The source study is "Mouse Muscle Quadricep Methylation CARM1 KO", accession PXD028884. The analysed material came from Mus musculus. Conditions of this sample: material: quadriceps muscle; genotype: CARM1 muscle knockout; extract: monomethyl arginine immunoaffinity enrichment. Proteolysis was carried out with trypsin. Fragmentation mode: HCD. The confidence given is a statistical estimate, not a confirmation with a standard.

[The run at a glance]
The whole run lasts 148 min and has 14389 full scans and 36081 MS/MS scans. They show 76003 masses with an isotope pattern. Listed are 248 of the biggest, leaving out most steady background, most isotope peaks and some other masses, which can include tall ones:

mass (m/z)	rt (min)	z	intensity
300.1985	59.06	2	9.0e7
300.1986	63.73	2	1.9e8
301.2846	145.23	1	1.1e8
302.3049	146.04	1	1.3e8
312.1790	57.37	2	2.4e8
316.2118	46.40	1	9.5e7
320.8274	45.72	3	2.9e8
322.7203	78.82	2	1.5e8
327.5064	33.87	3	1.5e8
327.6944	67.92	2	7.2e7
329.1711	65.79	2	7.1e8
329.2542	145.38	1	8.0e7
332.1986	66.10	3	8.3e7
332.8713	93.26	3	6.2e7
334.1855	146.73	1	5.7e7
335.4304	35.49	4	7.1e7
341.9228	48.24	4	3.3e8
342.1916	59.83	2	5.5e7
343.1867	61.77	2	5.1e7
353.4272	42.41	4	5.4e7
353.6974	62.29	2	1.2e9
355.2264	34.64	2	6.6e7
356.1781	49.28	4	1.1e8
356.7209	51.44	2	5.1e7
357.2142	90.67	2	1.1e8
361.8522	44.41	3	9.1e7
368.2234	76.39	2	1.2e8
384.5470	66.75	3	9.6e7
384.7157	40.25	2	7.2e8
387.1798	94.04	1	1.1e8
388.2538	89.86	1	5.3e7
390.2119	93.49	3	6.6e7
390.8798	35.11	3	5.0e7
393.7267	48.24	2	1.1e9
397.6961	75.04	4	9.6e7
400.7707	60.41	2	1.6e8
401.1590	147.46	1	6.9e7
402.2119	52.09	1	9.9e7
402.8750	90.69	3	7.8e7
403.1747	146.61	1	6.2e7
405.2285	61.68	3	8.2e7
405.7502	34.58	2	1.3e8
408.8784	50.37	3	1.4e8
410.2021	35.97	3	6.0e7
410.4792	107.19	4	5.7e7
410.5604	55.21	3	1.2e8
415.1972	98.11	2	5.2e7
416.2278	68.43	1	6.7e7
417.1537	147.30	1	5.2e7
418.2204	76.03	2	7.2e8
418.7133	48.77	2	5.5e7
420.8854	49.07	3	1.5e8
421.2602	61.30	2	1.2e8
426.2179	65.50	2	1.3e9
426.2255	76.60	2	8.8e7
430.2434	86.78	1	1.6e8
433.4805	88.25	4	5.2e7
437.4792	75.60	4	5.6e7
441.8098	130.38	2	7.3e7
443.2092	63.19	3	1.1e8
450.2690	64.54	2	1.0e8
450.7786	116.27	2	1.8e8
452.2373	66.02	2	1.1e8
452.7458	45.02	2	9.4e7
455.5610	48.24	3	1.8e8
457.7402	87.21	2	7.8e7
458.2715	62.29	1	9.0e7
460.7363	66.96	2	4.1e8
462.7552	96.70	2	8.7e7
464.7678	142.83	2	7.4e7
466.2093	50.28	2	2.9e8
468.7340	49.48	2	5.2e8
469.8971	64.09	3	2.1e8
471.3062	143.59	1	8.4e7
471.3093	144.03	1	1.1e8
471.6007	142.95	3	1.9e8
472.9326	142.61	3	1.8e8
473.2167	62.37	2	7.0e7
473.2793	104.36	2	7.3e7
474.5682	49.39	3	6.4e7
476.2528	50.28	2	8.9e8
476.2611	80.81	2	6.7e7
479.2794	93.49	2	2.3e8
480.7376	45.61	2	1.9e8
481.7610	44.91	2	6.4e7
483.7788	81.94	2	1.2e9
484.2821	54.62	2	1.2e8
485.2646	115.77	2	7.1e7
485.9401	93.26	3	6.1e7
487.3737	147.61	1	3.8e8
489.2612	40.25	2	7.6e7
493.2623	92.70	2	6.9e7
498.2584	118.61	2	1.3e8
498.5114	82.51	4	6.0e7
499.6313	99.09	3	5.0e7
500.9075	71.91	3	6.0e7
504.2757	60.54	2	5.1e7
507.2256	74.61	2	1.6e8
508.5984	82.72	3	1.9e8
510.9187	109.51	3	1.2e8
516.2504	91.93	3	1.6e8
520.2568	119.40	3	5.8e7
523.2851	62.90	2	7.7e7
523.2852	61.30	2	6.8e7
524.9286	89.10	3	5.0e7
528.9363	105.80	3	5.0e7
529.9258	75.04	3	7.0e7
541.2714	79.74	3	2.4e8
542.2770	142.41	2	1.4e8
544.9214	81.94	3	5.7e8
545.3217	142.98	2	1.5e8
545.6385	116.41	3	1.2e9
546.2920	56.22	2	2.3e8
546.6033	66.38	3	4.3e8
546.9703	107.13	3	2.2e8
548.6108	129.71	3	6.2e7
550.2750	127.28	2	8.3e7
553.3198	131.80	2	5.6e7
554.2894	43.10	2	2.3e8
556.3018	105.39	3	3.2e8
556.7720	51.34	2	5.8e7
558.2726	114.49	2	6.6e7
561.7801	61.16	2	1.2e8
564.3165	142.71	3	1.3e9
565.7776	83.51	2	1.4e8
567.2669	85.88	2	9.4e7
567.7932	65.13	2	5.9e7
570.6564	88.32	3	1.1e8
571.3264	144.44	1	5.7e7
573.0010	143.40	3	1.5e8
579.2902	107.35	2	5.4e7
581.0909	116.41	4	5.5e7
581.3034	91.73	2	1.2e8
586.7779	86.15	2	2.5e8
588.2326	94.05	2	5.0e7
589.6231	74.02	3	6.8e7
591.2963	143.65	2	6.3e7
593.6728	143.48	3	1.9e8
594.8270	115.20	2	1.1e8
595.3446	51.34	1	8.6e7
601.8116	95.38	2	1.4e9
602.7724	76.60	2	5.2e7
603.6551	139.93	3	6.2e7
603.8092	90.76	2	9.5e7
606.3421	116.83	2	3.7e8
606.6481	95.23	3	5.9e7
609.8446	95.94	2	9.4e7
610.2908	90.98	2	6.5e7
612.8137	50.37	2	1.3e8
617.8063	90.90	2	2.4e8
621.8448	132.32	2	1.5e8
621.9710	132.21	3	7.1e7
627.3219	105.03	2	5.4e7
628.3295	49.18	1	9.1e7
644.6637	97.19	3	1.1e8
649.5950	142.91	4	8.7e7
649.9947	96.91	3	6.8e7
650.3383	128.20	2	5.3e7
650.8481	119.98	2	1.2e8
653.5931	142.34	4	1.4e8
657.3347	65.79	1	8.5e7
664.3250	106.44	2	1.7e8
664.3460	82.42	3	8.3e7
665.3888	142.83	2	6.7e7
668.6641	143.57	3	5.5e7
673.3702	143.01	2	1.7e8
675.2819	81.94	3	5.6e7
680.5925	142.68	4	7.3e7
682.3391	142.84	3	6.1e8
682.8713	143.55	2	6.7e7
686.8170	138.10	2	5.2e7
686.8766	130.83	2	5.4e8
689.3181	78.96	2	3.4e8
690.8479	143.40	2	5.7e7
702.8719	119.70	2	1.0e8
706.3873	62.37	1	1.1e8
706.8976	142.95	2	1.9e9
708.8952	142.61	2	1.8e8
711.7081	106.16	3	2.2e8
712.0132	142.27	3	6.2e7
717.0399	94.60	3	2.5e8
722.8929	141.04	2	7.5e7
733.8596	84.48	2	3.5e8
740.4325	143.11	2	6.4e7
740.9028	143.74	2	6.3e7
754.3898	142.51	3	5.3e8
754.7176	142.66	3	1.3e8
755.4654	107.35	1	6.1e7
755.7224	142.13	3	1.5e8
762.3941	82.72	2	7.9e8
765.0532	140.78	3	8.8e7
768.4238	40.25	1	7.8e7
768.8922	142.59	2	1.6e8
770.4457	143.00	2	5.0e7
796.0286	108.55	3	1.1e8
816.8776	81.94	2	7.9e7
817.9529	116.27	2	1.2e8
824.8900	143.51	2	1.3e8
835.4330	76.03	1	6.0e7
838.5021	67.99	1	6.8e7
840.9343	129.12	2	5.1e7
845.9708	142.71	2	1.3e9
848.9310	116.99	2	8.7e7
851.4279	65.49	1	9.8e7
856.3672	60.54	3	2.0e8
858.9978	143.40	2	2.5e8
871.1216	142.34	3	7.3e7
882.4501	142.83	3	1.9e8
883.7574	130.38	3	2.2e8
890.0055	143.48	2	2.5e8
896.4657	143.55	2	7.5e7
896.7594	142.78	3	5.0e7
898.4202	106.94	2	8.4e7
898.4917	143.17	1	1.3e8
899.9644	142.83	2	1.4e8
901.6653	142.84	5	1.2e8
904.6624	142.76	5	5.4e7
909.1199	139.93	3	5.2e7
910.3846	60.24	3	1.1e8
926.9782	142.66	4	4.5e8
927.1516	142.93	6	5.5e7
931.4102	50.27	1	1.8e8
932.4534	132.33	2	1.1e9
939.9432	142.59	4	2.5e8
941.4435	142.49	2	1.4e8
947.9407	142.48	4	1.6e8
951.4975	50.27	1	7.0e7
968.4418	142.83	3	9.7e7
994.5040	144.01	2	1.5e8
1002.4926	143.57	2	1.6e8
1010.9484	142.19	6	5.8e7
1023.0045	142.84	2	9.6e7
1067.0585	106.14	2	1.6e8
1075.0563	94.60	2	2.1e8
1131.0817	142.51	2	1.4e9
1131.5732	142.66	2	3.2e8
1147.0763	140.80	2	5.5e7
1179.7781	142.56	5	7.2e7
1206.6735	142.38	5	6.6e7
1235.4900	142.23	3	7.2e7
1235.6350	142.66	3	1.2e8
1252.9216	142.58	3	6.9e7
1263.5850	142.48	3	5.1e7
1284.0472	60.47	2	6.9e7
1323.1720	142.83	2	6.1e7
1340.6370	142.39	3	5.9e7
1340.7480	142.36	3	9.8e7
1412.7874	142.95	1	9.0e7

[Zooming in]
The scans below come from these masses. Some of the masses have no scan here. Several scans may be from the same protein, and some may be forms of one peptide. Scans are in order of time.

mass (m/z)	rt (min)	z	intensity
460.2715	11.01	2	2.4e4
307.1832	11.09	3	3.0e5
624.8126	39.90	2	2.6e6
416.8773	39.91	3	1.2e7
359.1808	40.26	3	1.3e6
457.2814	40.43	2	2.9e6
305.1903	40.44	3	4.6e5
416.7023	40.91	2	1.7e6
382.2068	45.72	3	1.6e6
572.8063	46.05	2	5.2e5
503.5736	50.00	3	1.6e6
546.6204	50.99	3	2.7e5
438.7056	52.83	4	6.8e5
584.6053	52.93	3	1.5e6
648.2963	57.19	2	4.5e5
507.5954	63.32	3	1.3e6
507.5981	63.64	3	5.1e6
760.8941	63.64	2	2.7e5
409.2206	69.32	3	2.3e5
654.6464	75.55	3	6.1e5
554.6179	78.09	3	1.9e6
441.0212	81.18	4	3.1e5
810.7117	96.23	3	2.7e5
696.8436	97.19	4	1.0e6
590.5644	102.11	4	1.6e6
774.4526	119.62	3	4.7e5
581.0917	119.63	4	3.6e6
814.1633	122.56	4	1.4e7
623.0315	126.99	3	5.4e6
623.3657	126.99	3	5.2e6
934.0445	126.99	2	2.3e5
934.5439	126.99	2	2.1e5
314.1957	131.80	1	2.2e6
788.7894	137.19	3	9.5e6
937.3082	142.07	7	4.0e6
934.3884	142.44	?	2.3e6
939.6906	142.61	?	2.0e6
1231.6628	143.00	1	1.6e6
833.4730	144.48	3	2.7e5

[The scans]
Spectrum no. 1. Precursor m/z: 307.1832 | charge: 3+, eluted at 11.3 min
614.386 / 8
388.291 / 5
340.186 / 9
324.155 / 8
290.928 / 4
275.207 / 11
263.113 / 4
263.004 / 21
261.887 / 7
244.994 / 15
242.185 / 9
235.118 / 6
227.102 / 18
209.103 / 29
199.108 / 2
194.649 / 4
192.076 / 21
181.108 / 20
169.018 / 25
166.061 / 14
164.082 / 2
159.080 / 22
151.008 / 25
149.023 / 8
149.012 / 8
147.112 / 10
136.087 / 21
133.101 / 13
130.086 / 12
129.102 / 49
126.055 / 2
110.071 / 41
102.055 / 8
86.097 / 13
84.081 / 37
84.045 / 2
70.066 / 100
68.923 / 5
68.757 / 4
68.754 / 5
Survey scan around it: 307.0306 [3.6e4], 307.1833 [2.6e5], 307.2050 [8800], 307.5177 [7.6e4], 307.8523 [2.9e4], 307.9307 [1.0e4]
Peaks accounted for: 70.066 -> immonium P | 84.045 -> immonium E-H2O | 84.081 -> immonium K-NH3 | 86.097 -> immonium L/I | 102.055 -> immonium E | 110.071 -> immonium H | 129.102 -> y1-H2O | 130.086 -> y1-NH3 | 147.112 -> y1 | 181.108 -> a2 | 194.649 -> y3++ | 199.108 -> internal PE-CO | 209.103 -> b2 | 227.102 -> internal PE | 235.118 -> internal HP | 242.185 -> internal LK | 275.207 -> y2 | 324.155 -> internal PPE | 340.186 -> internal PEL | 388.291 -> y3 | 614.386 -> y5
Suggested sequence: AHPPELKK (confidence 99%)

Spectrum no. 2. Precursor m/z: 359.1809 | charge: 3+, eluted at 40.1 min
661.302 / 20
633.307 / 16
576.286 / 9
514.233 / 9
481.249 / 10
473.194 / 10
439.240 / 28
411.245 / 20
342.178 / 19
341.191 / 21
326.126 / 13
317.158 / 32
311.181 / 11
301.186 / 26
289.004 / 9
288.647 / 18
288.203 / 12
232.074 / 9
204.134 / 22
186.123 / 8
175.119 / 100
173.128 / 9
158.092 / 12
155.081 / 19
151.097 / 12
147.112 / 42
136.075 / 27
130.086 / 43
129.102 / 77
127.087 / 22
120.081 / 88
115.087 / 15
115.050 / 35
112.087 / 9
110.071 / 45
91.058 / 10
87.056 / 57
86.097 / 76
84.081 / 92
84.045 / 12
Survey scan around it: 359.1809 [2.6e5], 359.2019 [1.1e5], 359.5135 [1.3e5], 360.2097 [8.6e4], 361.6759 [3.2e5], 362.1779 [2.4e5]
Peaks accounted for: 84.081 -> immonium K-NH3 | 87.056 -> a2 | 115.050 -> b2 | 120.081 -> immonium F | 129.102 -> y1-H2O | 130.086 -> y1-NH3 | 147.112 -> y1 | 151.097 -> y3++ | 186.123 -> y2-H2O | 204.134 -> y2 | 301.186 -> y3 | 481.249 -> y10++ | 514.233 -> b6
Suggested sequence: GGGDR[Methyl]GGFGPGK (confidence 30%); alternatively GGGD[Methyl]RGGFGPGK (confidence 5%)
The doubt is over which residue is modified.

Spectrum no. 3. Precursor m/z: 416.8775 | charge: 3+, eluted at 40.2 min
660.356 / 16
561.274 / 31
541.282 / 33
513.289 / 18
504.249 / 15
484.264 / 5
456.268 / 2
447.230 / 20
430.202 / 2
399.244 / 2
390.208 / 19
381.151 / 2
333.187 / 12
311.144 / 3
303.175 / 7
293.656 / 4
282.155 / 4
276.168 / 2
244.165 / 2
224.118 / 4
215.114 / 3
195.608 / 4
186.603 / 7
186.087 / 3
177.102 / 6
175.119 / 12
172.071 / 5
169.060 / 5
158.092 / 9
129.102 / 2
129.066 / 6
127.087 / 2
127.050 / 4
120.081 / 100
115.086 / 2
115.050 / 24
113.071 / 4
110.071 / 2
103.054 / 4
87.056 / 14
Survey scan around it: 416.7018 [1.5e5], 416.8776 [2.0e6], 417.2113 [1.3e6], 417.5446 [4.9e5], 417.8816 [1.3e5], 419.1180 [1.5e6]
Peaks accounted for: 129.102 -> y1-H2O | 195.608 -> y3++ | 224.118 -> y4++ | 333.187 -> y2 | 390.208 -> y3 | 430.202 -> y4-NH3 | 447.230 -> y4 | 561.274 -> y5
Suggested sequence: VTKEETNGGWK (confidence 90%)

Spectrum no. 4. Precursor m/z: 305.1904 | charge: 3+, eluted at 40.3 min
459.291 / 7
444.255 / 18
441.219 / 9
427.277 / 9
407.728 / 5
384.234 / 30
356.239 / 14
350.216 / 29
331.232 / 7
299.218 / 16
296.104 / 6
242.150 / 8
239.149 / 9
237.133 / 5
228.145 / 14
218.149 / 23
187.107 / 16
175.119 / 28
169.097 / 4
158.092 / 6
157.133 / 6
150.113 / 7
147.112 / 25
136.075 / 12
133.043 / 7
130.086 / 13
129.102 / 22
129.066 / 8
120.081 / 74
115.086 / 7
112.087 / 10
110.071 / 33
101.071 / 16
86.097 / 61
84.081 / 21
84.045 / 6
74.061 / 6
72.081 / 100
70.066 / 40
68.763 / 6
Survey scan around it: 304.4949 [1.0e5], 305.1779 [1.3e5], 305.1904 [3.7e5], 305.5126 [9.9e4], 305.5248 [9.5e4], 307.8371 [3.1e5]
Peaks accounted for: 72.081 -> immonium V | 74.061 -> y1++ | 84.081 -> immonium K-NH3 | 86.097 -> immonium L/I | 101.071 -> internal GA-CO | 129.066 -> internal GA | 129.102 -> y1-H2O | 130.086 -> y1-NH3 | 147.112 -> y1 | 218.149 -> y2 | 228.145 -> b2 | 242.150 -> internal GAI | 299.218 -> a3 | 331.232 -> y3 | 356.239 -> a4 | 384.234 -> b4 | 459.291 -> y5
Suggested sequence: R[Methyl]GVGAGAIAK (confidence 85%)

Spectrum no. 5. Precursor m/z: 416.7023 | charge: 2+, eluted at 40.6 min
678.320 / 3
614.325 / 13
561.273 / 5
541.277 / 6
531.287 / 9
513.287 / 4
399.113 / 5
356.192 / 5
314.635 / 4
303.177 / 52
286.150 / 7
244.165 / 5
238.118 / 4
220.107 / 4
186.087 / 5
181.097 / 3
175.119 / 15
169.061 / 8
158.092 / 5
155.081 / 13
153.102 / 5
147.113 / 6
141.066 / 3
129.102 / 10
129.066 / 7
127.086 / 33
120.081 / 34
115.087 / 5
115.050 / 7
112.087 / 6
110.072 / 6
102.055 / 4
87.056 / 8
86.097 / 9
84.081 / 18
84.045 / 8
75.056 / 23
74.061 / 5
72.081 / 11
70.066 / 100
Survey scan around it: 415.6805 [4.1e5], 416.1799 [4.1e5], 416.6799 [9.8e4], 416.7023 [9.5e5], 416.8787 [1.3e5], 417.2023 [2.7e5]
Peaks accounted for: 70.066 -> immonium P | 84.045 -> immonium Q-NH3 | 86.097 -> immonium L/I | 112.087 -> immonium R-NH3 | 127.086 -> a2 | 155.081 -> b2 | 158.092 -> y1-NH3 | 175.119 -> y1 | 238.118 -> b3-CH4SO | 286.150 -> y2-NH3 | 303.177 -> y2 | 531.287 -> y4 | 614.325 -> y5-CH4SO | 678.320 -> y5
Suggested sequence: GPM[Oxidation]LDQR (confidence 50%); alternatively GPM[Oxidation]IDQR (confidence 50%)
These differ only by I and L, which have the same mass.

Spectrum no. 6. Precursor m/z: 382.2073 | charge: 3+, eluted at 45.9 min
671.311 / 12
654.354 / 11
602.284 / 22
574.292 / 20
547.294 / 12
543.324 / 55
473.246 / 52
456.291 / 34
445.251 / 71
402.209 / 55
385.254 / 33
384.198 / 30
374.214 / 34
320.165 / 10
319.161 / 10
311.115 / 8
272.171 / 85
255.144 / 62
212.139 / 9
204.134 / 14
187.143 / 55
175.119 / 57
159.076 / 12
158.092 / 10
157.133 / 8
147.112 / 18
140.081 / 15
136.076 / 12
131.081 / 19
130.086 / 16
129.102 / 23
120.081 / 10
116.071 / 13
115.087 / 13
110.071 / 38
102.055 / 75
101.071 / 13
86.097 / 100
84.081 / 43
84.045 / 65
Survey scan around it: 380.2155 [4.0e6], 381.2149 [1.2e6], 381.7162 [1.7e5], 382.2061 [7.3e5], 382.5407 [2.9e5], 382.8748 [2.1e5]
Peaks accounted for: 84.045 -> immonium E-H2O | 86.097 -> immonium L/I | 102.055 -> immonium E | 131.081 -> internal SA-CO | 158.092 -> b3++ | 159.076 -> internal SA | 175.119 -> y1 | 255.144 -> y2-NH3 | 272.171 -> y2 | 374.214 -> a4 | 384.198 -> b4-H2O | 385.254 -> y3 | 402.209 -> b4 | 445.251 -> a5 | 456.291 -> y4 | 473.246 -> b5 | 543.324 -> y5 | 574.292 -> a6 | 602.284 -> b6 | 654.354 -> y6-H2O | 671.311 -> b7-H2O
Suggested sequence: R[Methyl]GSSAESALPR (confidence 80%)

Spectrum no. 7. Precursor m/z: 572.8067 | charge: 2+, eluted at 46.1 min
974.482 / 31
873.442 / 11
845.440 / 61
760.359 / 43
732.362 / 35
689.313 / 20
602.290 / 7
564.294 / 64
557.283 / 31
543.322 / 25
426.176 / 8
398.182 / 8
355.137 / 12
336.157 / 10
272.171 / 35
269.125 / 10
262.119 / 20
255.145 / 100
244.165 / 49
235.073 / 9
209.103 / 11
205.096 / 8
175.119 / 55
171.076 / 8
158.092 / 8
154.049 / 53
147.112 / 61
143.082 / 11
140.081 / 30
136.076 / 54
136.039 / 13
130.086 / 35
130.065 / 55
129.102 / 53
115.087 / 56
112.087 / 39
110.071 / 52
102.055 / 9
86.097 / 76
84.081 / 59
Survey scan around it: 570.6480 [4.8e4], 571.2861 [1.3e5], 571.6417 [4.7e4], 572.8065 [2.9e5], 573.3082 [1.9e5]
Peaks accounted for: 86.097 -> immonium L/I | 102.055 -> immonium E | 112.087 -> immonium R-NH3 | 158.092 -> y1-NH3 | 175.119 -> y1 | 255.145 -> y2-NH3 | 272.171 -> y2 | 336.157 -> b7-H2O++ | 543.322 -> y5 | 564.294 -> prec-NH3++ | 602.290 -> b6 | 689.313 -> b7 | 732.362 -> a8 | 760.359 -> b8 | 845.440 -> a9 | 873.442 -> b9 | 974.482 -> y10
Suggested sequence: R[Methyl]GSSAESALPR (confidence 85%)

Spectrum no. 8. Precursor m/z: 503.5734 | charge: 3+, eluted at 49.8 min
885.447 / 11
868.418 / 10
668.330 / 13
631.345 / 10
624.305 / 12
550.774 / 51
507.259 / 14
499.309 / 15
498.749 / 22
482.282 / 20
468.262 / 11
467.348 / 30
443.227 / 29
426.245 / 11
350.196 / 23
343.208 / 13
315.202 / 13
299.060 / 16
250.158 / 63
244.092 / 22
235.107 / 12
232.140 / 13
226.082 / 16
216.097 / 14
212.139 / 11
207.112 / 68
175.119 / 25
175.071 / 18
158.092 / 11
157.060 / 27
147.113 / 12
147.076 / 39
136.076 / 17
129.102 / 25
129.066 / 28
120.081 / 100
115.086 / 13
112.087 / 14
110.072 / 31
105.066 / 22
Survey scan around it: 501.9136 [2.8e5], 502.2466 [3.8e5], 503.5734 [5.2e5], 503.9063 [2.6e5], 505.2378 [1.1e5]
Peaks accounted for: 112.087 -> immonium R-NH3 | 120.081 -> immonium F | 147.076 -> a2 | 157.060 -> b2-H2O | 158.092 -> y1-NH3 | 175.071 -> b2 | 175.119 -> y1 | 207.112 -> internal SF-CO | 216.097 -> internal SQ | 232.140 -> y2 | 235.107 -> internal SF | 244.092 -> b3-H2O | 250.158 -> y4++ | 350.196 -> y6++ | 443.227 -> y8++ | 482.282 -> y4-NH3 | 498.749 -> y9-NH3++ | 499.309 -> y4 | 507.259 -> y9++ | 550.774 -> y10++ | 624.305 -> y11++ | 868.418 -> y8-NH3 | 885.447 -> y8
Suggested sequence: SSSFSQGEAEPR[Methyl]GR (confidence 85%)

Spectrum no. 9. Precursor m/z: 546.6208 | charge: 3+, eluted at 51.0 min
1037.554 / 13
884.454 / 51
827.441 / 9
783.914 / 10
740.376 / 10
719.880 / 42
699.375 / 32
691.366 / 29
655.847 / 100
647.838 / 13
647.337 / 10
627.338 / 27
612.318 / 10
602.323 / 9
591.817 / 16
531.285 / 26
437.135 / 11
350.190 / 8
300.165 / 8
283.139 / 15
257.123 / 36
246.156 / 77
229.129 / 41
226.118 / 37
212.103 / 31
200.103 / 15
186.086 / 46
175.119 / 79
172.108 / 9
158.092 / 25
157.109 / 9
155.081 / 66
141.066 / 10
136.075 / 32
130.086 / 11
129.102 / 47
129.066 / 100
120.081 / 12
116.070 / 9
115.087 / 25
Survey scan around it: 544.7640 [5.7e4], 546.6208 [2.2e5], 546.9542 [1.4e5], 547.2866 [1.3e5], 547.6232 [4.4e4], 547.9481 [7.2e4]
Peaks accounted for: 129.066 -> b2 | 157.109 -> y1-H2O | 158.092 -> y1-NH3 | 172.108 -> a3 | 175.119 -> y1 | 186.086 -> internal GAG | 200.103 -> b3 | 226.118 -> internal GAP | 229.129 -> y2-NH3 | 246.156 -> y2 | 257.123 -> b4 | 283.139 -> internal GGAP | 350.190 -> y7++ | 531.285 -> y5 | 591.817 -> y13++ | 602.323 -> y6 | 627.338 -> y14++ | 647.337 -> y15-NH3++ | 647.838 -> y15-NH3++ M+1 | 655.847 -> y15++ | 691.366 -> y16++ | 699.375 -> y7 | 719.880 -> y17++ | 783.914 -> y19++ | 827.441 -> y9 | 884.454 -> y10 | 1037.554 -> y11-NH3
Suggested sequence: AGAGAGAGAR[Methyl]GGAPAGVEAR (confidence 85%)

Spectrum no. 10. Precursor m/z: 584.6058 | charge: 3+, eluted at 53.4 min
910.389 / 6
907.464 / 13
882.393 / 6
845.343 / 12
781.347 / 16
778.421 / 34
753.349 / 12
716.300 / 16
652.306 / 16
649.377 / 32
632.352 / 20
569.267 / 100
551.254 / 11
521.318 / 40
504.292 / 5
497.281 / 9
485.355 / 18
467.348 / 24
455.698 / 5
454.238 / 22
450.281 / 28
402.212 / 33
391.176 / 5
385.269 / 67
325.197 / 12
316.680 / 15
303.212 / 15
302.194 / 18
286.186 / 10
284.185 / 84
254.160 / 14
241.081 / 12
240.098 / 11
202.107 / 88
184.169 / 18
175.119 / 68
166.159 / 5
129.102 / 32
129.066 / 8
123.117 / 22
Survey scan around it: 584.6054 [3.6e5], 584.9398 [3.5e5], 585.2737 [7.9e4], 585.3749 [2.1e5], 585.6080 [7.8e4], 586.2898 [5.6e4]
Peaks accounted for: 175.119 -> y1 | 254.160 -> b2 | 286.186 -> y2-NH3 | 303.212 -> y2 | 316.680 -> y5-NH3++ | 325.197 -> b3 | 450.281 -> y3 | 454.238 -> b4 | 504.292 -> y4-NH3 | 521.318 -> y4 | 551.254 -> b5-H2O | 569.267 -> b5 | 632.352 -> y5-NH3 | 649.377 -> y5 | 652.306 -> b6-CH4SO | 716.300 -> b6 | 778.421 -> y6 | 781.347 -> b7-CH4SO | 845.343 -> b7 | 907.464 -> y7 | 910.389 -> b8-CH4SO
Suggested sequence: RPAEDM[Oxidation]EEEQAFKR (confidence 99%)

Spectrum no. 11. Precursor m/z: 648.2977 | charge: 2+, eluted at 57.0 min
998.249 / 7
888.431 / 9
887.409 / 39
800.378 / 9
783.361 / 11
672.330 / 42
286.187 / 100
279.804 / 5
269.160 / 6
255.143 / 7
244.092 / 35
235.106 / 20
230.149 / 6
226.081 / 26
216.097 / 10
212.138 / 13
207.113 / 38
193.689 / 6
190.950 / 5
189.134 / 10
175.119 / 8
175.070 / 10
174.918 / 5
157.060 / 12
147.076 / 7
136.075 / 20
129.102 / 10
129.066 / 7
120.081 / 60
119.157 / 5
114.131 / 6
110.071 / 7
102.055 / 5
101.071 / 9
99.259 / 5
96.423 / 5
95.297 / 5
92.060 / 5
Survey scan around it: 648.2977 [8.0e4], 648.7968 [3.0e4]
Against scan 8, this peptide measures about 213.12 Da lighter. Shared peaks include that scan's b2. Shifted by that mass: that scan's y4 to 286.187 (y2 here), y8 to 672.330 (y6 here).
Peaks accounted for: 101.071 -> immonium Q | 102.055 -> immonium E | 120.081 -> immonium F | 147.076 -> a2 | 157.060 -> b2-H2O | 175.070 -> b2 | 189.134 -> y1 | 207.113 -> internal SF-CO | 216.097 -> internal SQ | 235.106 -> internal SF | 244.092 -> b3-H2O | 269.160 -> y2-NH3 | 286.187 -> y2 | 672.330 -> y6 | 783.361 -> y7-NH3 | 800.378 -> y7 | 887.409 -> y8
Suggested sequence: SSSFSQGEAEPR[Methyl] (confidence 85%)

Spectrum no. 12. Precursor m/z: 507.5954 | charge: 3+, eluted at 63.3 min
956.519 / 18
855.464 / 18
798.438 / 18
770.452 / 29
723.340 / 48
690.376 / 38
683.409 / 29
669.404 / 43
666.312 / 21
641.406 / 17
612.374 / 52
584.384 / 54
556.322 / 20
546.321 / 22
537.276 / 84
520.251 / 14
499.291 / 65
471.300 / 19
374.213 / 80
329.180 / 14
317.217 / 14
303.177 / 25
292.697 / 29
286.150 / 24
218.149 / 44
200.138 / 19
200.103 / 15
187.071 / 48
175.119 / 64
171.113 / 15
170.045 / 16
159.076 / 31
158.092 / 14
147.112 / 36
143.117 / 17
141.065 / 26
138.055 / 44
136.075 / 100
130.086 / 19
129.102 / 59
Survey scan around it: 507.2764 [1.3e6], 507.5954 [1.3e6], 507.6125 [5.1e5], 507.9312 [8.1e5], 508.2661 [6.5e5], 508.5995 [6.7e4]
Peaks accounted for: 136.075 -> immonium Y | 143.117 -> internal GL-CO | 158.092 -> y1-NH3 | 159.076 -> internal GE-CO | 171.113 -> internal GL | 175.119 -> y1 | 187.071 -> internal GE | 200.103 -> internal AQ | 286.150 -> y2-NH3 | 303.177 -> y2 | 374.213 -> y3 | 471.300 -> a5 | 499.291 -> b5 | 520.251 -> y4-NH3 | 537.276 -> y4 | 584.384 -> a6 | 612.374 -> b6 | 641.406 -> a7 | 666.312 -> y5 | 669.404 -> b7 | 723.340 -> y6 | 770.452 -> a8 | 798.438 -> b8 | 855.464 -> b9
Suggested sequence: LTR[Methyl]GGLGEGEYAQR (confidence 85%)

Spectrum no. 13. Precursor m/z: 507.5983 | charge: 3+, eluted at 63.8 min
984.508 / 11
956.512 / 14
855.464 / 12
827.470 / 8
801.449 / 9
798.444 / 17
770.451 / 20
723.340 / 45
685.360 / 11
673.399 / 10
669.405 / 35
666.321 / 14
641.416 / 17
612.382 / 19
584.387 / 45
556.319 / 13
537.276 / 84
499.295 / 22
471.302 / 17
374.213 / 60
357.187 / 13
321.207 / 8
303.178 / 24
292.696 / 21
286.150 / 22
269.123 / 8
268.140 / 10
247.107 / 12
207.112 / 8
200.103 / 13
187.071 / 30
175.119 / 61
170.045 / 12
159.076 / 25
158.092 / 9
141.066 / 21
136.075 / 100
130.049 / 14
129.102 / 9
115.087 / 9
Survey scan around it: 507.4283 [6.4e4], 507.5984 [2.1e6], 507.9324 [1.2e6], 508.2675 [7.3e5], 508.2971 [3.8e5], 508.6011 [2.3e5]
Same precursor as scan 12. Shared peaks include that scan's b8, b9, y1, y2, y3, y4, y5 and y6.
Peaks accounted for: 136.075 -> immonium Y | 158.092 -> y1-NH3 | 159.076 -> internal GE-CO | 175.119 -> y1 | 187.071 -> internal GE | 200.103 -> internal AQ | 286.150 -> y2-NH3 | 303.178 -> y2 | 357.187 -> y3-NH3 | 374.213 -> y3 | 471.302 -> a5 | 499.295 -> b5 | 537.276 -> y4 | 584.387 -> a6 | 612.382 -> b6 | 666.321 -> y5 | 669.405 -> b7 | 723.340 -> y6 | 770.451 -> a8 | 798.444 -> b8 | 827.470 -> a9 | 855.464 -> b9 | 956.512 -> a10 | 984.508 -> b10
Suggested sequence: LTR[Methyl]GGLGEGEYAQR (confidence 85%)

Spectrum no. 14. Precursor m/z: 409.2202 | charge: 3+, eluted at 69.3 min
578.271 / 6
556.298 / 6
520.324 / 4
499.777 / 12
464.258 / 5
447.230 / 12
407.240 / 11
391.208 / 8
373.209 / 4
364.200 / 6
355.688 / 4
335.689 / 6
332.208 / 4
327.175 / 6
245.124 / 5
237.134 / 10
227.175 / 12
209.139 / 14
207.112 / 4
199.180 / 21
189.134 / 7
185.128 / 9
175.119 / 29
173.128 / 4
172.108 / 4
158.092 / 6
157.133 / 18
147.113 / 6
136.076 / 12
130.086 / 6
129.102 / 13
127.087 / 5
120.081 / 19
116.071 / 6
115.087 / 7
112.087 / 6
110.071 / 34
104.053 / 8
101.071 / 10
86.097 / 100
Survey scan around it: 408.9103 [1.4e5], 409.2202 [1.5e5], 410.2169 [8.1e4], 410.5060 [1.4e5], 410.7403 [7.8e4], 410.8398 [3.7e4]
Peaks accounted for: 86.097 -> immonium L/I | 101.071 -> immonium Q | 104.053 -> immonium M | 110.071 -> immonium H | 172.108 -> y1-NH3 | 189.134 -> y1 | 209.139 -> a2 | 237.134 -> b2 | 332.208 -> b3-H2O | 407.240 -> b4 | 447.230 -> y4 | 520.324 -> b5 | 578.271 -> y5
Suggested sequence: HVIGLQMGSNR[Methyl] (confidence 85%)

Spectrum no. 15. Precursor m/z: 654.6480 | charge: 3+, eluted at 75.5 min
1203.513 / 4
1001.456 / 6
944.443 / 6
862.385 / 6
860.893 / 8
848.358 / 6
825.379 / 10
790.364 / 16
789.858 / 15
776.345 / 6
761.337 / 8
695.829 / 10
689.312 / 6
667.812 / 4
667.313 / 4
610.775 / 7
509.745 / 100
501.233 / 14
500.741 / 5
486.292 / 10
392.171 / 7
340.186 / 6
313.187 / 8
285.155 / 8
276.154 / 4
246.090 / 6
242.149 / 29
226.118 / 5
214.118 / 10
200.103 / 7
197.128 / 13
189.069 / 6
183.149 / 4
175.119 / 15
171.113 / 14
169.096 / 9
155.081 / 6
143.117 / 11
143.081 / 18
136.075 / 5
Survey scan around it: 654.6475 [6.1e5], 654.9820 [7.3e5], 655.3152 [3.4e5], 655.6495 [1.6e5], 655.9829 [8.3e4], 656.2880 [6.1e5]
Peaks accounted for: 143.081 -> b2 | 143.117 -> internal AV-CO | 155.081 -> internal GP | 169.096 -> internal PA | 171.113 -> internal AV | 175.119 -> y1 | 189.069 -> internal GM | 200.103 -> internal AAG | 226.118 -> internal GPA | 242.149 -> b3 | 246.090 -> internal GMG | 313.187 -> b4 | 392.171 -> y3 | 500.741 -> y10-H2O++ | 501.233 -> y10-NH3++ | 509.745 -> y10++ | 610.775 -> y12++ | 667.313 -> y13++ | 667.812 -> y13++ M+1 | 689.312 -> y6-NH3 | 695.829 -> y14++ | 761.337 -> y15++ | 776.345 -> y7-NH3 | 789.858 -> y16++ | 790.364 -> y16++ M+1 | 825.379 -> y17++ | 860.893 -> y18++ | 944.443 -> b11 | 1203.513 -> y12-NH3
Suggested sequence: AAVAAGMGLSDGPASSGR[Methyl]GC[Carbamidomethyl]R (confidence 85%)

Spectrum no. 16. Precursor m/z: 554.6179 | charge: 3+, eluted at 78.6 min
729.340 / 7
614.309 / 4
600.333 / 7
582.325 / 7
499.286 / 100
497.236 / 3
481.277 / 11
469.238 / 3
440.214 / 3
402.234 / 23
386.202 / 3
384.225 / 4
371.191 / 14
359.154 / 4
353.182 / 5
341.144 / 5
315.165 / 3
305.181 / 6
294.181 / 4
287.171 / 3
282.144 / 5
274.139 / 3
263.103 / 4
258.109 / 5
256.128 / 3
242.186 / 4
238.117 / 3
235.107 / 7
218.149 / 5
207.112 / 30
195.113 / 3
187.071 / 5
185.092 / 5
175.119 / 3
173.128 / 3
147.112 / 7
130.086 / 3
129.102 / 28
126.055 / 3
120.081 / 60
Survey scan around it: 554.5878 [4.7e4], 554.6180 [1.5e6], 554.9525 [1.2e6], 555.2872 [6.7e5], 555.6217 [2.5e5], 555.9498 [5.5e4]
Peaks accounted for: 120.081 -> immonium F | 129.102 -> y1-H2O | 130.086 -> y1-NH3 | 147.112 -> y1 | 185.092 -> internal PS | 187.071 -> internal GE | 195.113 -> internal PP | 207.112 -> internal SF-CO | 218.149 -> y2 | 235.107 -> internal SF | 238.117 -> internal PSA-H2O | 242.186 -> b2 | 256.128 -> internal PSA | 258.109 -> internal GEA | 263.103 -> internal FD | 282.144 -> internal PPS | 287.171 -> y3-H2O | 305.181 -> y3 | 315.165 -> internal KGE | 353.182 -> internal PPSA | 359.154 -> internal GEAT | 384.225 -> y4-H2O | 386.202 -> internal KGEA | 402.234 -> y4 | 481.277 -> b5-H2O | 499.286 -> b5 | 582.325 -> b6-H2O | 600.333 -> b6 | 614.309 -> y6 | 729.340 -> y7
Suggested sequence: LKGEATVSFDDPPSAK (confidence 99%)

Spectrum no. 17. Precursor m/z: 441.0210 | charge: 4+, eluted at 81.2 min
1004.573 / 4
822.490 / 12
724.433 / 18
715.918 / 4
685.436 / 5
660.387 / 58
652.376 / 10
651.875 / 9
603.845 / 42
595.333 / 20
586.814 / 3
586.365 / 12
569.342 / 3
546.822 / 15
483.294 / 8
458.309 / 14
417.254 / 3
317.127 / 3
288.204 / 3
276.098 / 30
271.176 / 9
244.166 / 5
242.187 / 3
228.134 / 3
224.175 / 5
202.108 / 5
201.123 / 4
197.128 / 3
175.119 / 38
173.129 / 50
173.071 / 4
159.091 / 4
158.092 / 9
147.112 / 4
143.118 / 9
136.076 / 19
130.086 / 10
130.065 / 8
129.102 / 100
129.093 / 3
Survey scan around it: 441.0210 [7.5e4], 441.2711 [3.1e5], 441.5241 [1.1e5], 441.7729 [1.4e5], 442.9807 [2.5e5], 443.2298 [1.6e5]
Peaks accounted for: 158.092 -> y1-NH3 | 173.129 -> a2 | 175.119 -> y1 | 201.123 -> b2 | 228.134 -> internal LN | 242.187 -> internal LK | 271.176 -> y2-NH3 | 288.204 -> y2 | 458.309 -> y4 | 483.294 -> y13+++ | 546.822 -> y10++ | 569.342 -> y5-NH3 | 586.365 -> y5 | 595.333 -> y11-NH3++ | 603.845 -> y11++ | 651.875 -> y12-NH3++ | 652.376 -> b12++ | 660.387 -> y12++ | 685.436 -> y6 | 715.918 -> y13-NH3++ | 724.433 -> y13++ | 822.490 -> y7
Suggested sequence: LSLKLNGGRHVQGILR (confidence 99%)

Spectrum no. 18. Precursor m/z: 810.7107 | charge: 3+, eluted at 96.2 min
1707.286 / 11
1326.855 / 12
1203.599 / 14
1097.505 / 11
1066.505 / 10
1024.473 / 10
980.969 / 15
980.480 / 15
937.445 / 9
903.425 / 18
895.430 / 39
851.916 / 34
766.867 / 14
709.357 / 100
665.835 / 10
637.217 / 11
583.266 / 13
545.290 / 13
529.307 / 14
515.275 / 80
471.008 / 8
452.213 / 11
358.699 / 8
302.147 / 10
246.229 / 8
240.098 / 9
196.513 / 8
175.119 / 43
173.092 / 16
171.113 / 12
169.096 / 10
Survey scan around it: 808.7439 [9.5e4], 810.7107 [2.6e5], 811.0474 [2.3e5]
Peaks accounted for: 171.113 -> internal GL | 173.092 -> b2 | 175.119 -> y1 | 302.147 -> b3-H2O | 515.275 -> y10++ | 529.307 -> y5 | 665.835 -> y13++ | 709.357 -> y14++ | 766.867 -> y15++ | 851.916 -> y17++ | 895.430 -> y18++
Suggested sequence: ATFSSM[Oxidation]SGLDSVSDSGEGR[Methyl]GSPLR (confidence 35%)

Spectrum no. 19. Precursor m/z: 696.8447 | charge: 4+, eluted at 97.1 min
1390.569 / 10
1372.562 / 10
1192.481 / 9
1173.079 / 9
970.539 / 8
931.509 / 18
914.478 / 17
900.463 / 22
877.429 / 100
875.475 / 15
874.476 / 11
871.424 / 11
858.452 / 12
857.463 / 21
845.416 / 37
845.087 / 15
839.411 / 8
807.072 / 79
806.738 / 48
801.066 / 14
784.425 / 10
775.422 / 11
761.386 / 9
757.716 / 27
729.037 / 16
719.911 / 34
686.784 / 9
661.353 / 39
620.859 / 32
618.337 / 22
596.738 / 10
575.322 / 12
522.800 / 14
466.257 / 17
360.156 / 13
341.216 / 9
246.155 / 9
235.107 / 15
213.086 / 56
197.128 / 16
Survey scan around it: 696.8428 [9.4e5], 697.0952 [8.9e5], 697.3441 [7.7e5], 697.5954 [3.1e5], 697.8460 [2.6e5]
Peaks accounted for: 197.128 -> internal PV | 213.086 -> internal PD | 235.107 -> internal FS | 246.155 -> y2 | 360.156 -> internal PDF | 466.257 -> y10++ | 522.800 -> y11++ | 575.322 -> y17+++ | 618.337 -> y18+++ | 620.859 -> y13++ | 661.353 -> y19+++ | 719.911 -> y15++ | 757.716 -> y22+++ | 775.422 -> y16-H2O++ | 784.425 -> y16++ | 806.738 -> y23+++ | 807.072 -> y23+++ M+1 | 845.087 -> y24+++ | 845.416 -> y24+++ M+1 | 857.463 -> y9-NH3 | 874.476 -> y9 | 877.429 -> y25+++ | 914.478 -> y10-NH3 | 931.509 -> y10
Suggested sequence: GPPDFSSDEEREPTPVLGSGASVGR[Methyl]GR[Methyl] (confidence 80%)

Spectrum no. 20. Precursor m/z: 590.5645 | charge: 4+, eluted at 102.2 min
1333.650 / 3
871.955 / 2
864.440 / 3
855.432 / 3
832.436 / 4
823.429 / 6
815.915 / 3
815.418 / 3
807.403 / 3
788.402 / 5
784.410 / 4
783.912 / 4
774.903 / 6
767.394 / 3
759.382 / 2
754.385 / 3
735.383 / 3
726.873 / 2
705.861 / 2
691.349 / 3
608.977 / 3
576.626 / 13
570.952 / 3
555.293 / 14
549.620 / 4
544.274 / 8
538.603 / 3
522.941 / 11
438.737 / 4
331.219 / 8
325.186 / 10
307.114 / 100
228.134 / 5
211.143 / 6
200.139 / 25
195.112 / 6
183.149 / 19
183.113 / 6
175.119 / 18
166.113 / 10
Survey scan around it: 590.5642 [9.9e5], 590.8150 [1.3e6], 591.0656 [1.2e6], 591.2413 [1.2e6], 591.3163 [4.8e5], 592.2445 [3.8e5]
Peaks accounted for: no assignments
Suggested sequence: no confident match

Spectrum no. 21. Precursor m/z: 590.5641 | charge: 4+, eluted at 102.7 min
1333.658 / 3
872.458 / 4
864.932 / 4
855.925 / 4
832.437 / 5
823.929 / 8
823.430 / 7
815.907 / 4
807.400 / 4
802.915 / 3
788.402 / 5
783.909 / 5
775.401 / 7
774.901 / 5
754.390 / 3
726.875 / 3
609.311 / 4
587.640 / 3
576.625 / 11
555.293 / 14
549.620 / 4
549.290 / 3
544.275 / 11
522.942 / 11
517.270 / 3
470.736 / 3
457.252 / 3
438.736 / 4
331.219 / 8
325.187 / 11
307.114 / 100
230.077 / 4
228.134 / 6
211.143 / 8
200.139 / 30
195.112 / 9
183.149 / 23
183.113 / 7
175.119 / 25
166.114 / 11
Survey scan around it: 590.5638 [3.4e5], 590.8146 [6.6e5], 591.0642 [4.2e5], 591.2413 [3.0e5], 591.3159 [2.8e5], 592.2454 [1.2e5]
Peaks accounted for: no assignments
Suggested sequence: no reliable match

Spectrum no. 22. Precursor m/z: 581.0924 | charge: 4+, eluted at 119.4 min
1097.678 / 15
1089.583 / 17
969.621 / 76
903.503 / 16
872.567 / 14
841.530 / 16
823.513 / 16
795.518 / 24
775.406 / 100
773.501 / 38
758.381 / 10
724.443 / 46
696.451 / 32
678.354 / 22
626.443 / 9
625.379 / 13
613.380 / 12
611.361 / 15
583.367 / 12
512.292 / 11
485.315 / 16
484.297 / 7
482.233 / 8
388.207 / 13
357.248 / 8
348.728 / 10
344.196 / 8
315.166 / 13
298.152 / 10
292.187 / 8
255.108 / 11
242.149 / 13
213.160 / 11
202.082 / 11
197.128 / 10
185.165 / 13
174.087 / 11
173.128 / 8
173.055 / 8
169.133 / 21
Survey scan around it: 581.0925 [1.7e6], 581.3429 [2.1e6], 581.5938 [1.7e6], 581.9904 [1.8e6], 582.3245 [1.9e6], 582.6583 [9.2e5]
Peaks accounted for: 344.196 -> internal PVF | 357.248 -> y3 | 484.297 -> a6 | 485.315 -> y8++ | 512.292 -> b6 | 583.367 -> a7 | 611.361 -> b7 | 613.380 -> internal PVFLR | 696.451 -> a8 | 724.443 -> b8 | 773.501 -> y6 | 795.518 -> a9 | 823.513 -> b9 | 872.567 -> y7 | 969.621 -> y8 | 1097.678 -> y10
Suggested sequence: VGAGR[Methyl]GVLVTGDGAGAPVFLRPLK (confidence 35%)

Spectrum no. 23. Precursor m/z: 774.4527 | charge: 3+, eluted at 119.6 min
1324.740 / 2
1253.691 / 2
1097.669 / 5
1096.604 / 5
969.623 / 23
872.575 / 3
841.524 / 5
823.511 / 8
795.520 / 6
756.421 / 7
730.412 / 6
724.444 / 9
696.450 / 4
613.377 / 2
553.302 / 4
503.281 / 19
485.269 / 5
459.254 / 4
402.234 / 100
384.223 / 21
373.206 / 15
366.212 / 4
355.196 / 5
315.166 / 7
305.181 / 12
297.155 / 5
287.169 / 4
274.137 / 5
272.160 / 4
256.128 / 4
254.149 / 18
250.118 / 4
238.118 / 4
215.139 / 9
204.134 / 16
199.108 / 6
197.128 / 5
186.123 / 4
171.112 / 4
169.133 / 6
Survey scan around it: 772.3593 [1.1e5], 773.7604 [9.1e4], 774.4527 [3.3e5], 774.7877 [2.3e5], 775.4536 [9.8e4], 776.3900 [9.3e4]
Peaks accounted for: 613.377 -> y12++ | 696.450 -> a8 | 724.444 -> b8 | 795.520 -> a9 | 823.511 -> b9 | 872.575 -> y7 | 969.623 -> y8 | 1096.604 -> b12 | 1097.669 -> y10
Suggested sequence: VGAGR[Methyl]GVLVTGDGAGAPVFLRPLK (confidence 30%)

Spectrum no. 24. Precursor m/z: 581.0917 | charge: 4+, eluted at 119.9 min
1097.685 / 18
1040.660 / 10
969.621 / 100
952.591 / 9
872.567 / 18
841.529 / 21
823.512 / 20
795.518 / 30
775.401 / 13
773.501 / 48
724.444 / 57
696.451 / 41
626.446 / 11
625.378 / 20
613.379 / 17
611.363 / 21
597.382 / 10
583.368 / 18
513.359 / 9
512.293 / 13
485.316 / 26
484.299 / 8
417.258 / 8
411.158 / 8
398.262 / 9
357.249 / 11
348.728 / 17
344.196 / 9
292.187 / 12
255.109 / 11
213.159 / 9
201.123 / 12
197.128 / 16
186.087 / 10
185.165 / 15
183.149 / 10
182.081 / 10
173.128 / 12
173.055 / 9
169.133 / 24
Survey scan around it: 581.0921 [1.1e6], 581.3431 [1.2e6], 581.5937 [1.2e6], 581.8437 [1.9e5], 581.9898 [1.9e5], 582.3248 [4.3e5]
Peaks accounted for: 169.133 -> internal PV-CO | 173.055 -> internal GD | 173.128 -> internal VT-CO | 185.165 -> internal VL-CO | 186.087 -> internal GAG | 197.128 -> internal PV | 201.123 -> internal VT | 213.159 -> internal VL | 344.196 -> internal PVF | 357.249 -> y3 | 417.258 -> internal FLR | 484.299 -> a6 | 485.316 -> y8++ | 512.293 -> b6 | 583.368 -> a7 | 611.363 -> b7 | 613.379 -> y12++ | 696.451 -> a8 | 724.444 -> b8 | 773.501 -> y6 | 795.518 -> a9 | 823.512 -> b9 | 872.567 -> y7 | 952.591 -> y8-NH3 | 969.621 -> y8 | 1040.660 -> y9 | 1097.685 -> y10
Suggested sequence: VGAGR[Methyl]GVLVTGDGAGAPVFLRPLK (confidence 80%)

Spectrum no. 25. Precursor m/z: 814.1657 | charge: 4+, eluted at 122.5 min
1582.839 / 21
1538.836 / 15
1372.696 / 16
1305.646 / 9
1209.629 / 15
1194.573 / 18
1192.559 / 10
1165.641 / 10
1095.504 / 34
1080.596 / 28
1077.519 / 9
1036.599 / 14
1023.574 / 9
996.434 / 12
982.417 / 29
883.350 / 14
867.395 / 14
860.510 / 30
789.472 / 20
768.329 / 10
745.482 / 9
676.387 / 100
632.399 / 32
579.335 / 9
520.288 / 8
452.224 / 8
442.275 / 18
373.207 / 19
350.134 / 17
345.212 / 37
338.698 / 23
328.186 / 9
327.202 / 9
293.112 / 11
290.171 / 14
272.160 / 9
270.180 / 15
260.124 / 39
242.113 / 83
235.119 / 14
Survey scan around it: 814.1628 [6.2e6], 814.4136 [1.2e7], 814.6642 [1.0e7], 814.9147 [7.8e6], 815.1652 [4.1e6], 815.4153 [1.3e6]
Peaks accounted for: no assignments
Suggested sequence: no confident match

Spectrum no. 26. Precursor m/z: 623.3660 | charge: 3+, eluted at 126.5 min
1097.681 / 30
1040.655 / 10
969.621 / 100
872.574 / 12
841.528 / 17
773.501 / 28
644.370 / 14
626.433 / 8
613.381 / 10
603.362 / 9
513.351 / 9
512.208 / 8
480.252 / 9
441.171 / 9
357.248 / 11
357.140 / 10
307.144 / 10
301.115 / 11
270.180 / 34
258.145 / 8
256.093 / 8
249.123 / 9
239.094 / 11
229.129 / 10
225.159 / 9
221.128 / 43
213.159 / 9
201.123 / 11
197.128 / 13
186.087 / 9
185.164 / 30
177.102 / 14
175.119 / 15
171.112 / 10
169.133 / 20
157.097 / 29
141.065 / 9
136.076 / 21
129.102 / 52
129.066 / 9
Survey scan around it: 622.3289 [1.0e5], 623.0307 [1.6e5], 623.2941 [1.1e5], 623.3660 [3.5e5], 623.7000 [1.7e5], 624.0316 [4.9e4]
Peaks accounted for: 129.066 -> internal GA | 129.102 -> a2 | 157.097 -> b2 | 169.133 -> internal PV-CO | 185.164 -> internal VL-CO | 186.087 -> internal GAG | 197.128 -> internal PV | 201.123 -> internal VT | 213.159 -> internal VL | 258.145 -> internal VTG | 270.180 -> b3 | 301.115 -> internal GDGA | 357.248 -> y3 | 513.351 -> y4 | 613.381 -> internal PVFLR | 626.433 -> y5 | 773.501 -> y6 | 872.574 -> y7 | 969.621 -> y8 | 1040.655 -> y9 | 1097.681 -> y10
Suggested sequence: GVLVTGDGAGAPVFLRPLK with an M+1 precursor (confidence 99%)

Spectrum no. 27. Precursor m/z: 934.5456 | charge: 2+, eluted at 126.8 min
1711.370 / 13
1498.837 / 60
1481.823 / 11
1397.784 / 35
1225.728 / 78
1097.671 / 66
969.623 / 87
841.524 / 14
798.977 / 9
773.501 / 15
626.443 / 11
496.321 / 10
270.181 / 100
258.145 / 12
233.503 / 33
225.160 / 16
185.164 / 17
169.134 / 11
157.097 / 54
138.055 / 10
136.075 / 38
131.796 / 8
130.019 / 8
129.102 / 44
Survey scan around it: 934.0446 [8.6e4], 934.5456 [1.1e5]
Peaks accounted for: 129.102 -> a2 | 157.097 -> b2 | 258.145 -> internal VTG | 270.181 -> b3 | 496.321 -> y4-NH3 | 773.501 -> y6 | 969.623 -> y8 | 1097.671 -> y10 | 1225.728 -> y12 | 1397.784 -> y14 | 1498.837 -> y15
Suggested sequence: GVLVTGDGAGAPVFLRPLK with an M+1 precursor (confidence 99%)

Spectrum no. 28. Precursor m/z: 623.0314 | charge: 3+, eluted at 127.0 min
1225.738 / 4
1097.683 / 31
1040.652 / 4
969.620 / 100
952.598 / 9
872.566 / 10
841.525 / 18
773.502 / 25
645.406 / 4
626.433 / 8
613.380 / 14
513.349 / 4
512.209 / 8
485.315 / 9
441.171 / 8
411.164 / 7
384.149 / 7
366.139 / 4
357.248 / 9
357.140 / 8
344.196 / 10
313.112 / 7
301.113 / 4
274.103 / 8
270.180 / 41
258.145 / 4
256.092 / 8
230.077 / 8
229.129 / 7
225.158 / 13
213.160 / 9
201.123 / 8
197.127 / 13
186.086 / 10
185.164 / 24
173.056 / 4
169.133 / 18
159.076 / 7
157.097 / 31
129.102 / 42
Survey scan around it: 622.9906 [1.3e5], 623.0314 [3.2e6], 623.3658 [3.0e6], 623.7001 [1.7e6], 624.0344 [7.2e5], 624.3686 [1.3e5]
Peaks accounted for: 129.102 -> a2 | 157.097 -> b2 | 159.076 -> internal TG | 169.133 -> internal PV-CO | 173.056 -> internal GD | 185.164 -> internal VL-CO | 186.086 -> internal GAG | 197.127 -> internal PV | 201.123 -> internal VT | 213.160 -> internal VL | 230.077 -> internal GDG | 256.092 -> internal TGD-H2O | 258.145 -> internal VTG | 270.180 -> b3 | 274.103 -> internal TGD | 301.113 -> internal GDGA | 344.196 -> internal PVF | 357.248 -> y3 | 485.315 -> y8++ | 513.349 -> y4 | 613.380 -> internal PVFLR | 626.433 -> y5 | 773.502 -> y6 | 872.566 -> y7 | 952.598 -> y8-NH3 | 969.620 -> y8 | 1040.652 -> y9 | 1097.683 -> y10 | 1225.738 -> y12
Suggested sequence: GVLVTGDGAGAPVFLRPLK (confidence 99%)

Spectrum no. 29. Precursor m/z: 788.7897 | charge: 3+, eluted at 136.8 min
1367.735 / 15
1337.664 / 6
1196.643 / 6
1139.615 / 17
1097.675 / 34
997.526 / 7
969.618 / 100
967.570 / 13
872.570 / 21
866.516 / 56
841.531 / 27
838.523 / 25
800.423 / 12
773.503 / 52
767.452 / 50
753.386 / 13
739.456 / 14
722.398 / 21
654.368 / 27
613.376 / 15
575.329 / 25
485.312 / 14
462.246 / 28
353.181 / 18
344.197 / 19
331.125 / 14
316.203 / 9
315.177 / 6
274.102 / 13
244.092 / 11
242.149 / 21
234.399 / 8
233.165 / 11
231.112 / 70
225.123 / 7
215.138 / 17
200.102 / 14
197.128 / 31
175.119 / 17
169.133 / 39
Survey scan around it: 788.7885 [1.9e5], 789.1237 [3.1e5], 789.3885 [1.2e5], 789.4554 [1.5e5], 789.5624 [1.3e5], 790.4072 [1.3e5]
Peaks accounted for: 169.133 -> internal PV-CO | 197.128 -> internal PV | 200.102 -> internal AGA | 244.092 -> internal DGA | 274.102 -> internal TGD | 331.125 -> internal TGDG | 344.197 -> internal PVF | 485.312 -> y8++ | 613.376 -> y12++ | 654.368 -> b7 | 739.456 -> a8 | 767.452 -> b8 | 773.503 -> y6 | 838.523 -> a9 | 866.516 -> b9 | 872.570 -> y7 | 967.570 -> b10 | 969.618 -> y8 | 1097.675 -> y10 | 1139.615 -> b12 | 1196.643 -> b13
Suggested sequence: [Carbamidomethyl]-VGAGRGVLVTGDGAGAPVFLRPLK (confidence 35%)

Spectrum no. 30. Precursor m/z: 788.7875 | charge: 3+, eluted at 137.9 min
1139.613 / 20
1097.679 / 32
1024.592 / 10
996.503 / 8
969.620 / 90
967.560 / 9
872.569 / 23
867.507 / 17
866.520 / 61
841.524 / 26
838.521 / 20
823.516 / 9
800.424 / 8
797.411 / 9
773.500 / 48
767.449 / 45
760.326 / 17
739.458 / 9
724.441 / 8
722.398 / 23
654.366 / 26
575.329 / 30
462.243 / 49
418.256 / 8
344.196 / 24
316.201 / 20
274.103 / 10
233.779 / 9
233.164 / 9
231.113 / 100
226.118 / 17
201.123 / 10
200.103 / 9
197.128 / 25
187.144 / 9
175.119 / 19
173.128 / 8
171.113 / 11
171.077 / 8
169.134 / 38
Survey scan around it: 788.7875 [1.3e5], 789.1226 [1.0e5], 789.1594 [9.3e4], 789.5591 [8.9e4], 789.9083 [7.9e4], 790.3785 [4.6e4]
Peaks accounted for: 200.103 -> internal AGA | 226.118 -> internal GAP | 274.103 -> internal TGD | 344.196 -> internal PVF | 654.366 -> b7 | 739.458 -> a8 | 767.449 -> b8 | 773.500 -> y6 | 838.521 -> a9 | 866.520 -> b9 | 872.569 -> y7 | 967.560 -> b10 | 969.620 -> y8 | 1024.592 -> b11 | 1097.679 -> y10 | 1139.613 -> b12
Suggested sequence: [Carbamidomethyl]-VGAGRGVLVTGDGAGAPVFLRPLK (confidence 35%)

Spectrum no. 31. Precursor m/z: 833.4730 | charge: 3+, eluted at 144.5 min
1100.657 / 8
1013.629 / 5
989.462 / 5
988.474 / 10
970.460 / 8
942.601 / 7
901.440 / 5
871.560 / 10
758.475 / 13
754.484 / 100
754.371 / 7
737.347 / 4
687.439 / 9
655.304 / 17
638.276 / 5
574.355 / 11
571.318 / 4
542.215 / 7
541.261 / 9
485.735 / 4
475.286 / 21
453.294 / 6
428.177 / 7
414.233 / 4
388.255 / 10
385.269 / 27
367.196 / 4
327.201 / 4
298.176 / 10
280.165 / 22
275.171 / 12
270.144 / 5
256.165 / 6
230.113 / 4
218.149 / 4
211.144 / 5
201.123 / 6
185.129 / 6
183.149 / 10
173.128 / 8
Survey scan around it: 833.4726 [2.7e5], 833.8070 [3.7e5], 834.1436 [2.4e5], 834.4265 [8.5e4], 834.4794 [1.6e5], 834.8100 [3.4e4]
Peaks accounted for: 183.149 -> internal PL-CO | 185.129 -> internal AL | 201.123 -> y2-NH3 | 211.144 -> internal PL | 218.149 -> y2 | 230.113 -> internal SAA | 256.165 -> internal AAL | 275.171 -> y3 | 280.165 -> internal SPL-H2O | 298.176 -> internal SPL | 327.201 -> internal NIV | 388.255 -> y4 | 428.177 -> b4 | 475.286 -> y5 | 541.261 -> internal PDTNI | 542.215 -> b5 | 574.355 -> y6 | 638.276 -> b6-NH3 | 655.304 -> b6 | 687.439 -> y7 | 737.347 -> b7-NH3 | 754.371 -> b7 | 758.475 -> y8 | 871.560 -> y9 | 901.440 -> b8 | 942.601 -> y10 | 970.460 -> b9-H2O | 988.474 -> b9 | 1013.629 -> y11 | 1100.657 -> y12
Suggested sequence: NPDTNIVFSPLSISAALALVSLGAK (confidence 45%); alternatively NPDTNIVFSPLSISAALAIVSLGAK (confidence 45%)
These differ only by I and L, which have the same mass.

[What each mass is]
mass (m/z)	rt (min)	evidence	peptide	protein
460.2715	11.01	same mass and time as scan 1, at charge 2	AHPPELKK	Snrpg
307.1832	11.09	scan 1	AHPPELKK	Snrpg
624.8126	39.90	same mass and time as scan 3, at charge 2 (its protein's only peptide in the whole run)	VTKEETNGGWK	Tfpi (rests on one peptide)
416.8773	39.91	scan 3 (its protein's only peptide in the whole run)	VTKEETNGGWK	Tfpi (rests on one peptide)
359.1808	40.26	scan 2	GGGDR[Methyl]GGFGPGK (only a guess)	Fus, if the peptide is right
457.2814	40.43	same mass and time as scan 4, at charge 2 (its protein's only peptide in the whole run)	R[Methyl]GVGAGAIAK	Snf8 (rests on one peptide)
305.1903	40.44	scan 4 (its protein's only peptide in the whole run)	R[Methyl]GVGAGAIAK	Snf8 (rests on one peptide)
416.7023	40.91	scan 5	GPM[Oxidation]LDQR (I or L uncertain)	Cstf2 (or a close relative)
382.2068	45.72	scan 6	R[Methyl]GSSAESALPR (uncertain)	Speg, if the peptide is right
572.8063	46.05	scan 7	R[Methyl]GSSAESALPR	Speg
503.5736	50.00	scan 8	SSSFSQGEAEPR[Methyl]GR	Speg
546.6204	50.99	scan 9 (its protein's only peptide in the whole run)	AGAGAGAGAR[Methyl]GGAPAGVEAR	Mtch1 (rests on one peptide)
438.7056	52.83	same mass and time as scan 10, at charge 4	RPAEDM[Oxidation]EEEQAFKR	Hnrnpk
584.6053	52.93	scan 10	RPAEDM[Oxidation]EEEQAFKR	Hnrnpk
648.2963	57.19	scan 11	SSSFSQGEAEPR[Methyl]	Speg
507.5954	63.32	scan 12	LTR[Methyl]GGLGEGEYAQR	Speg
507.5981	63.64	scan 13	LTR[Methyl]GGLGEGEYAQR	Speg
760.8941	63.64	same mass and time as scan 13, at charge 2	LTR[Methyl]GGLGEGEYAQR	Speg
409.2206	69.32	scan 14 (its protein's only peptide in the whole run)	HVIGLQMGSNR[Methyl]	Tagln (rests on one peptide)
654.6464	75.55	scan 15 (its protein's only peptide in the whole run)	AAVAAGMGLSDGPASSGR[Methyl]GC[Carbamidomethyl]R	Yrdc (rests on one peptide)
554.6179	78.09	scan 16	LKGEATVSFDDPPSAK	Fus
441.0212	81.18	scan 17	LSLKLNGGRHVQGILR	Snrpg
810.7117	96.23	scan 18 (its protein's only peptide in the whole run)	ATFSSM[Oxidation]SGLDSVSDSGEGR[Methyl]GSPLR (only a guess)	Lmo7, if the peptide is right (rests on one peptide)
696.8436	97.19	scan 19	GPPDFSSDEEREPTPVLGSGASVGR[Methyl]GR[Methyl] (uncertain)	Tmpo, if the peptide is right
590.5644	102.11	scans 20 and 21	not assigned	-
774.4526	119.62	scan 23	VGAGR[Methyl]GVLVTGDGAGAPVFLRPLK (only a guess)	Speg, if the peptide is right
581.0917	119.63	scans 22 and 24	VGAGR[Methyl]GVLVTGDGAGAPVFLRPLK (uncertain)	Speg, if the peptide is right
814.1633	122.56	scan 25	not assigned	-
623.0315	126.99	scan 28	GVLVTGDGAGAPVFLRPLK	Speg
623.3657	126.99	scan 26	GVLVTGDGAGAPVFLRPLK with an M+1 precursor	Speg
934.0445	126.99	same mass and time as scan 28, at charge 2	GVLVTGDGAGAPVFLRPLK	Speg
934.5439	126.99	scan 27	GVLVTGDGAGAPVFLRPLK with an M+1 precursor	Speg
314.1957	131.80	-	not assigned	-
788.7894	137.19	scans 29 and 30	[Carbamidomethyl]-VGAGRGVLVTGDGAGAPVFLRPLK (only a guess)	Speg, if the peptide is right
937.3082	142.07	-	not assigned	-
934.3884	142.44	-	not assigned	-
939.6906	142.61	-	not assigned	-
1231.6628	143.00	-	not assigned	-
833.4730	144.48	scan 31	NPDTNIVFSPLSISAALALVSLGAK (I or L uncertain)	Serpina3k (or a close relative)

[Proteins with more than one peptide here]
- Scans 1 and 17: 2 peptides of Small nuclear ribonucleoprotein G (Snrpg, P62309). These scans cover residues 4-11 and 17-32 of its 76 residues.
- Scans 7, 8, 11, 12, 13, 26, 27 and 28: 5 peptides of Striated muscle-specific serine/threonine-protein kinase (Speg, Q62407). These scans cover residues 34-52, 2017-2027, 2058-2071 and 2133-2146 of its 3262 residues. Scans 6, 22, 23, 24, 29 and 30 may belong here too.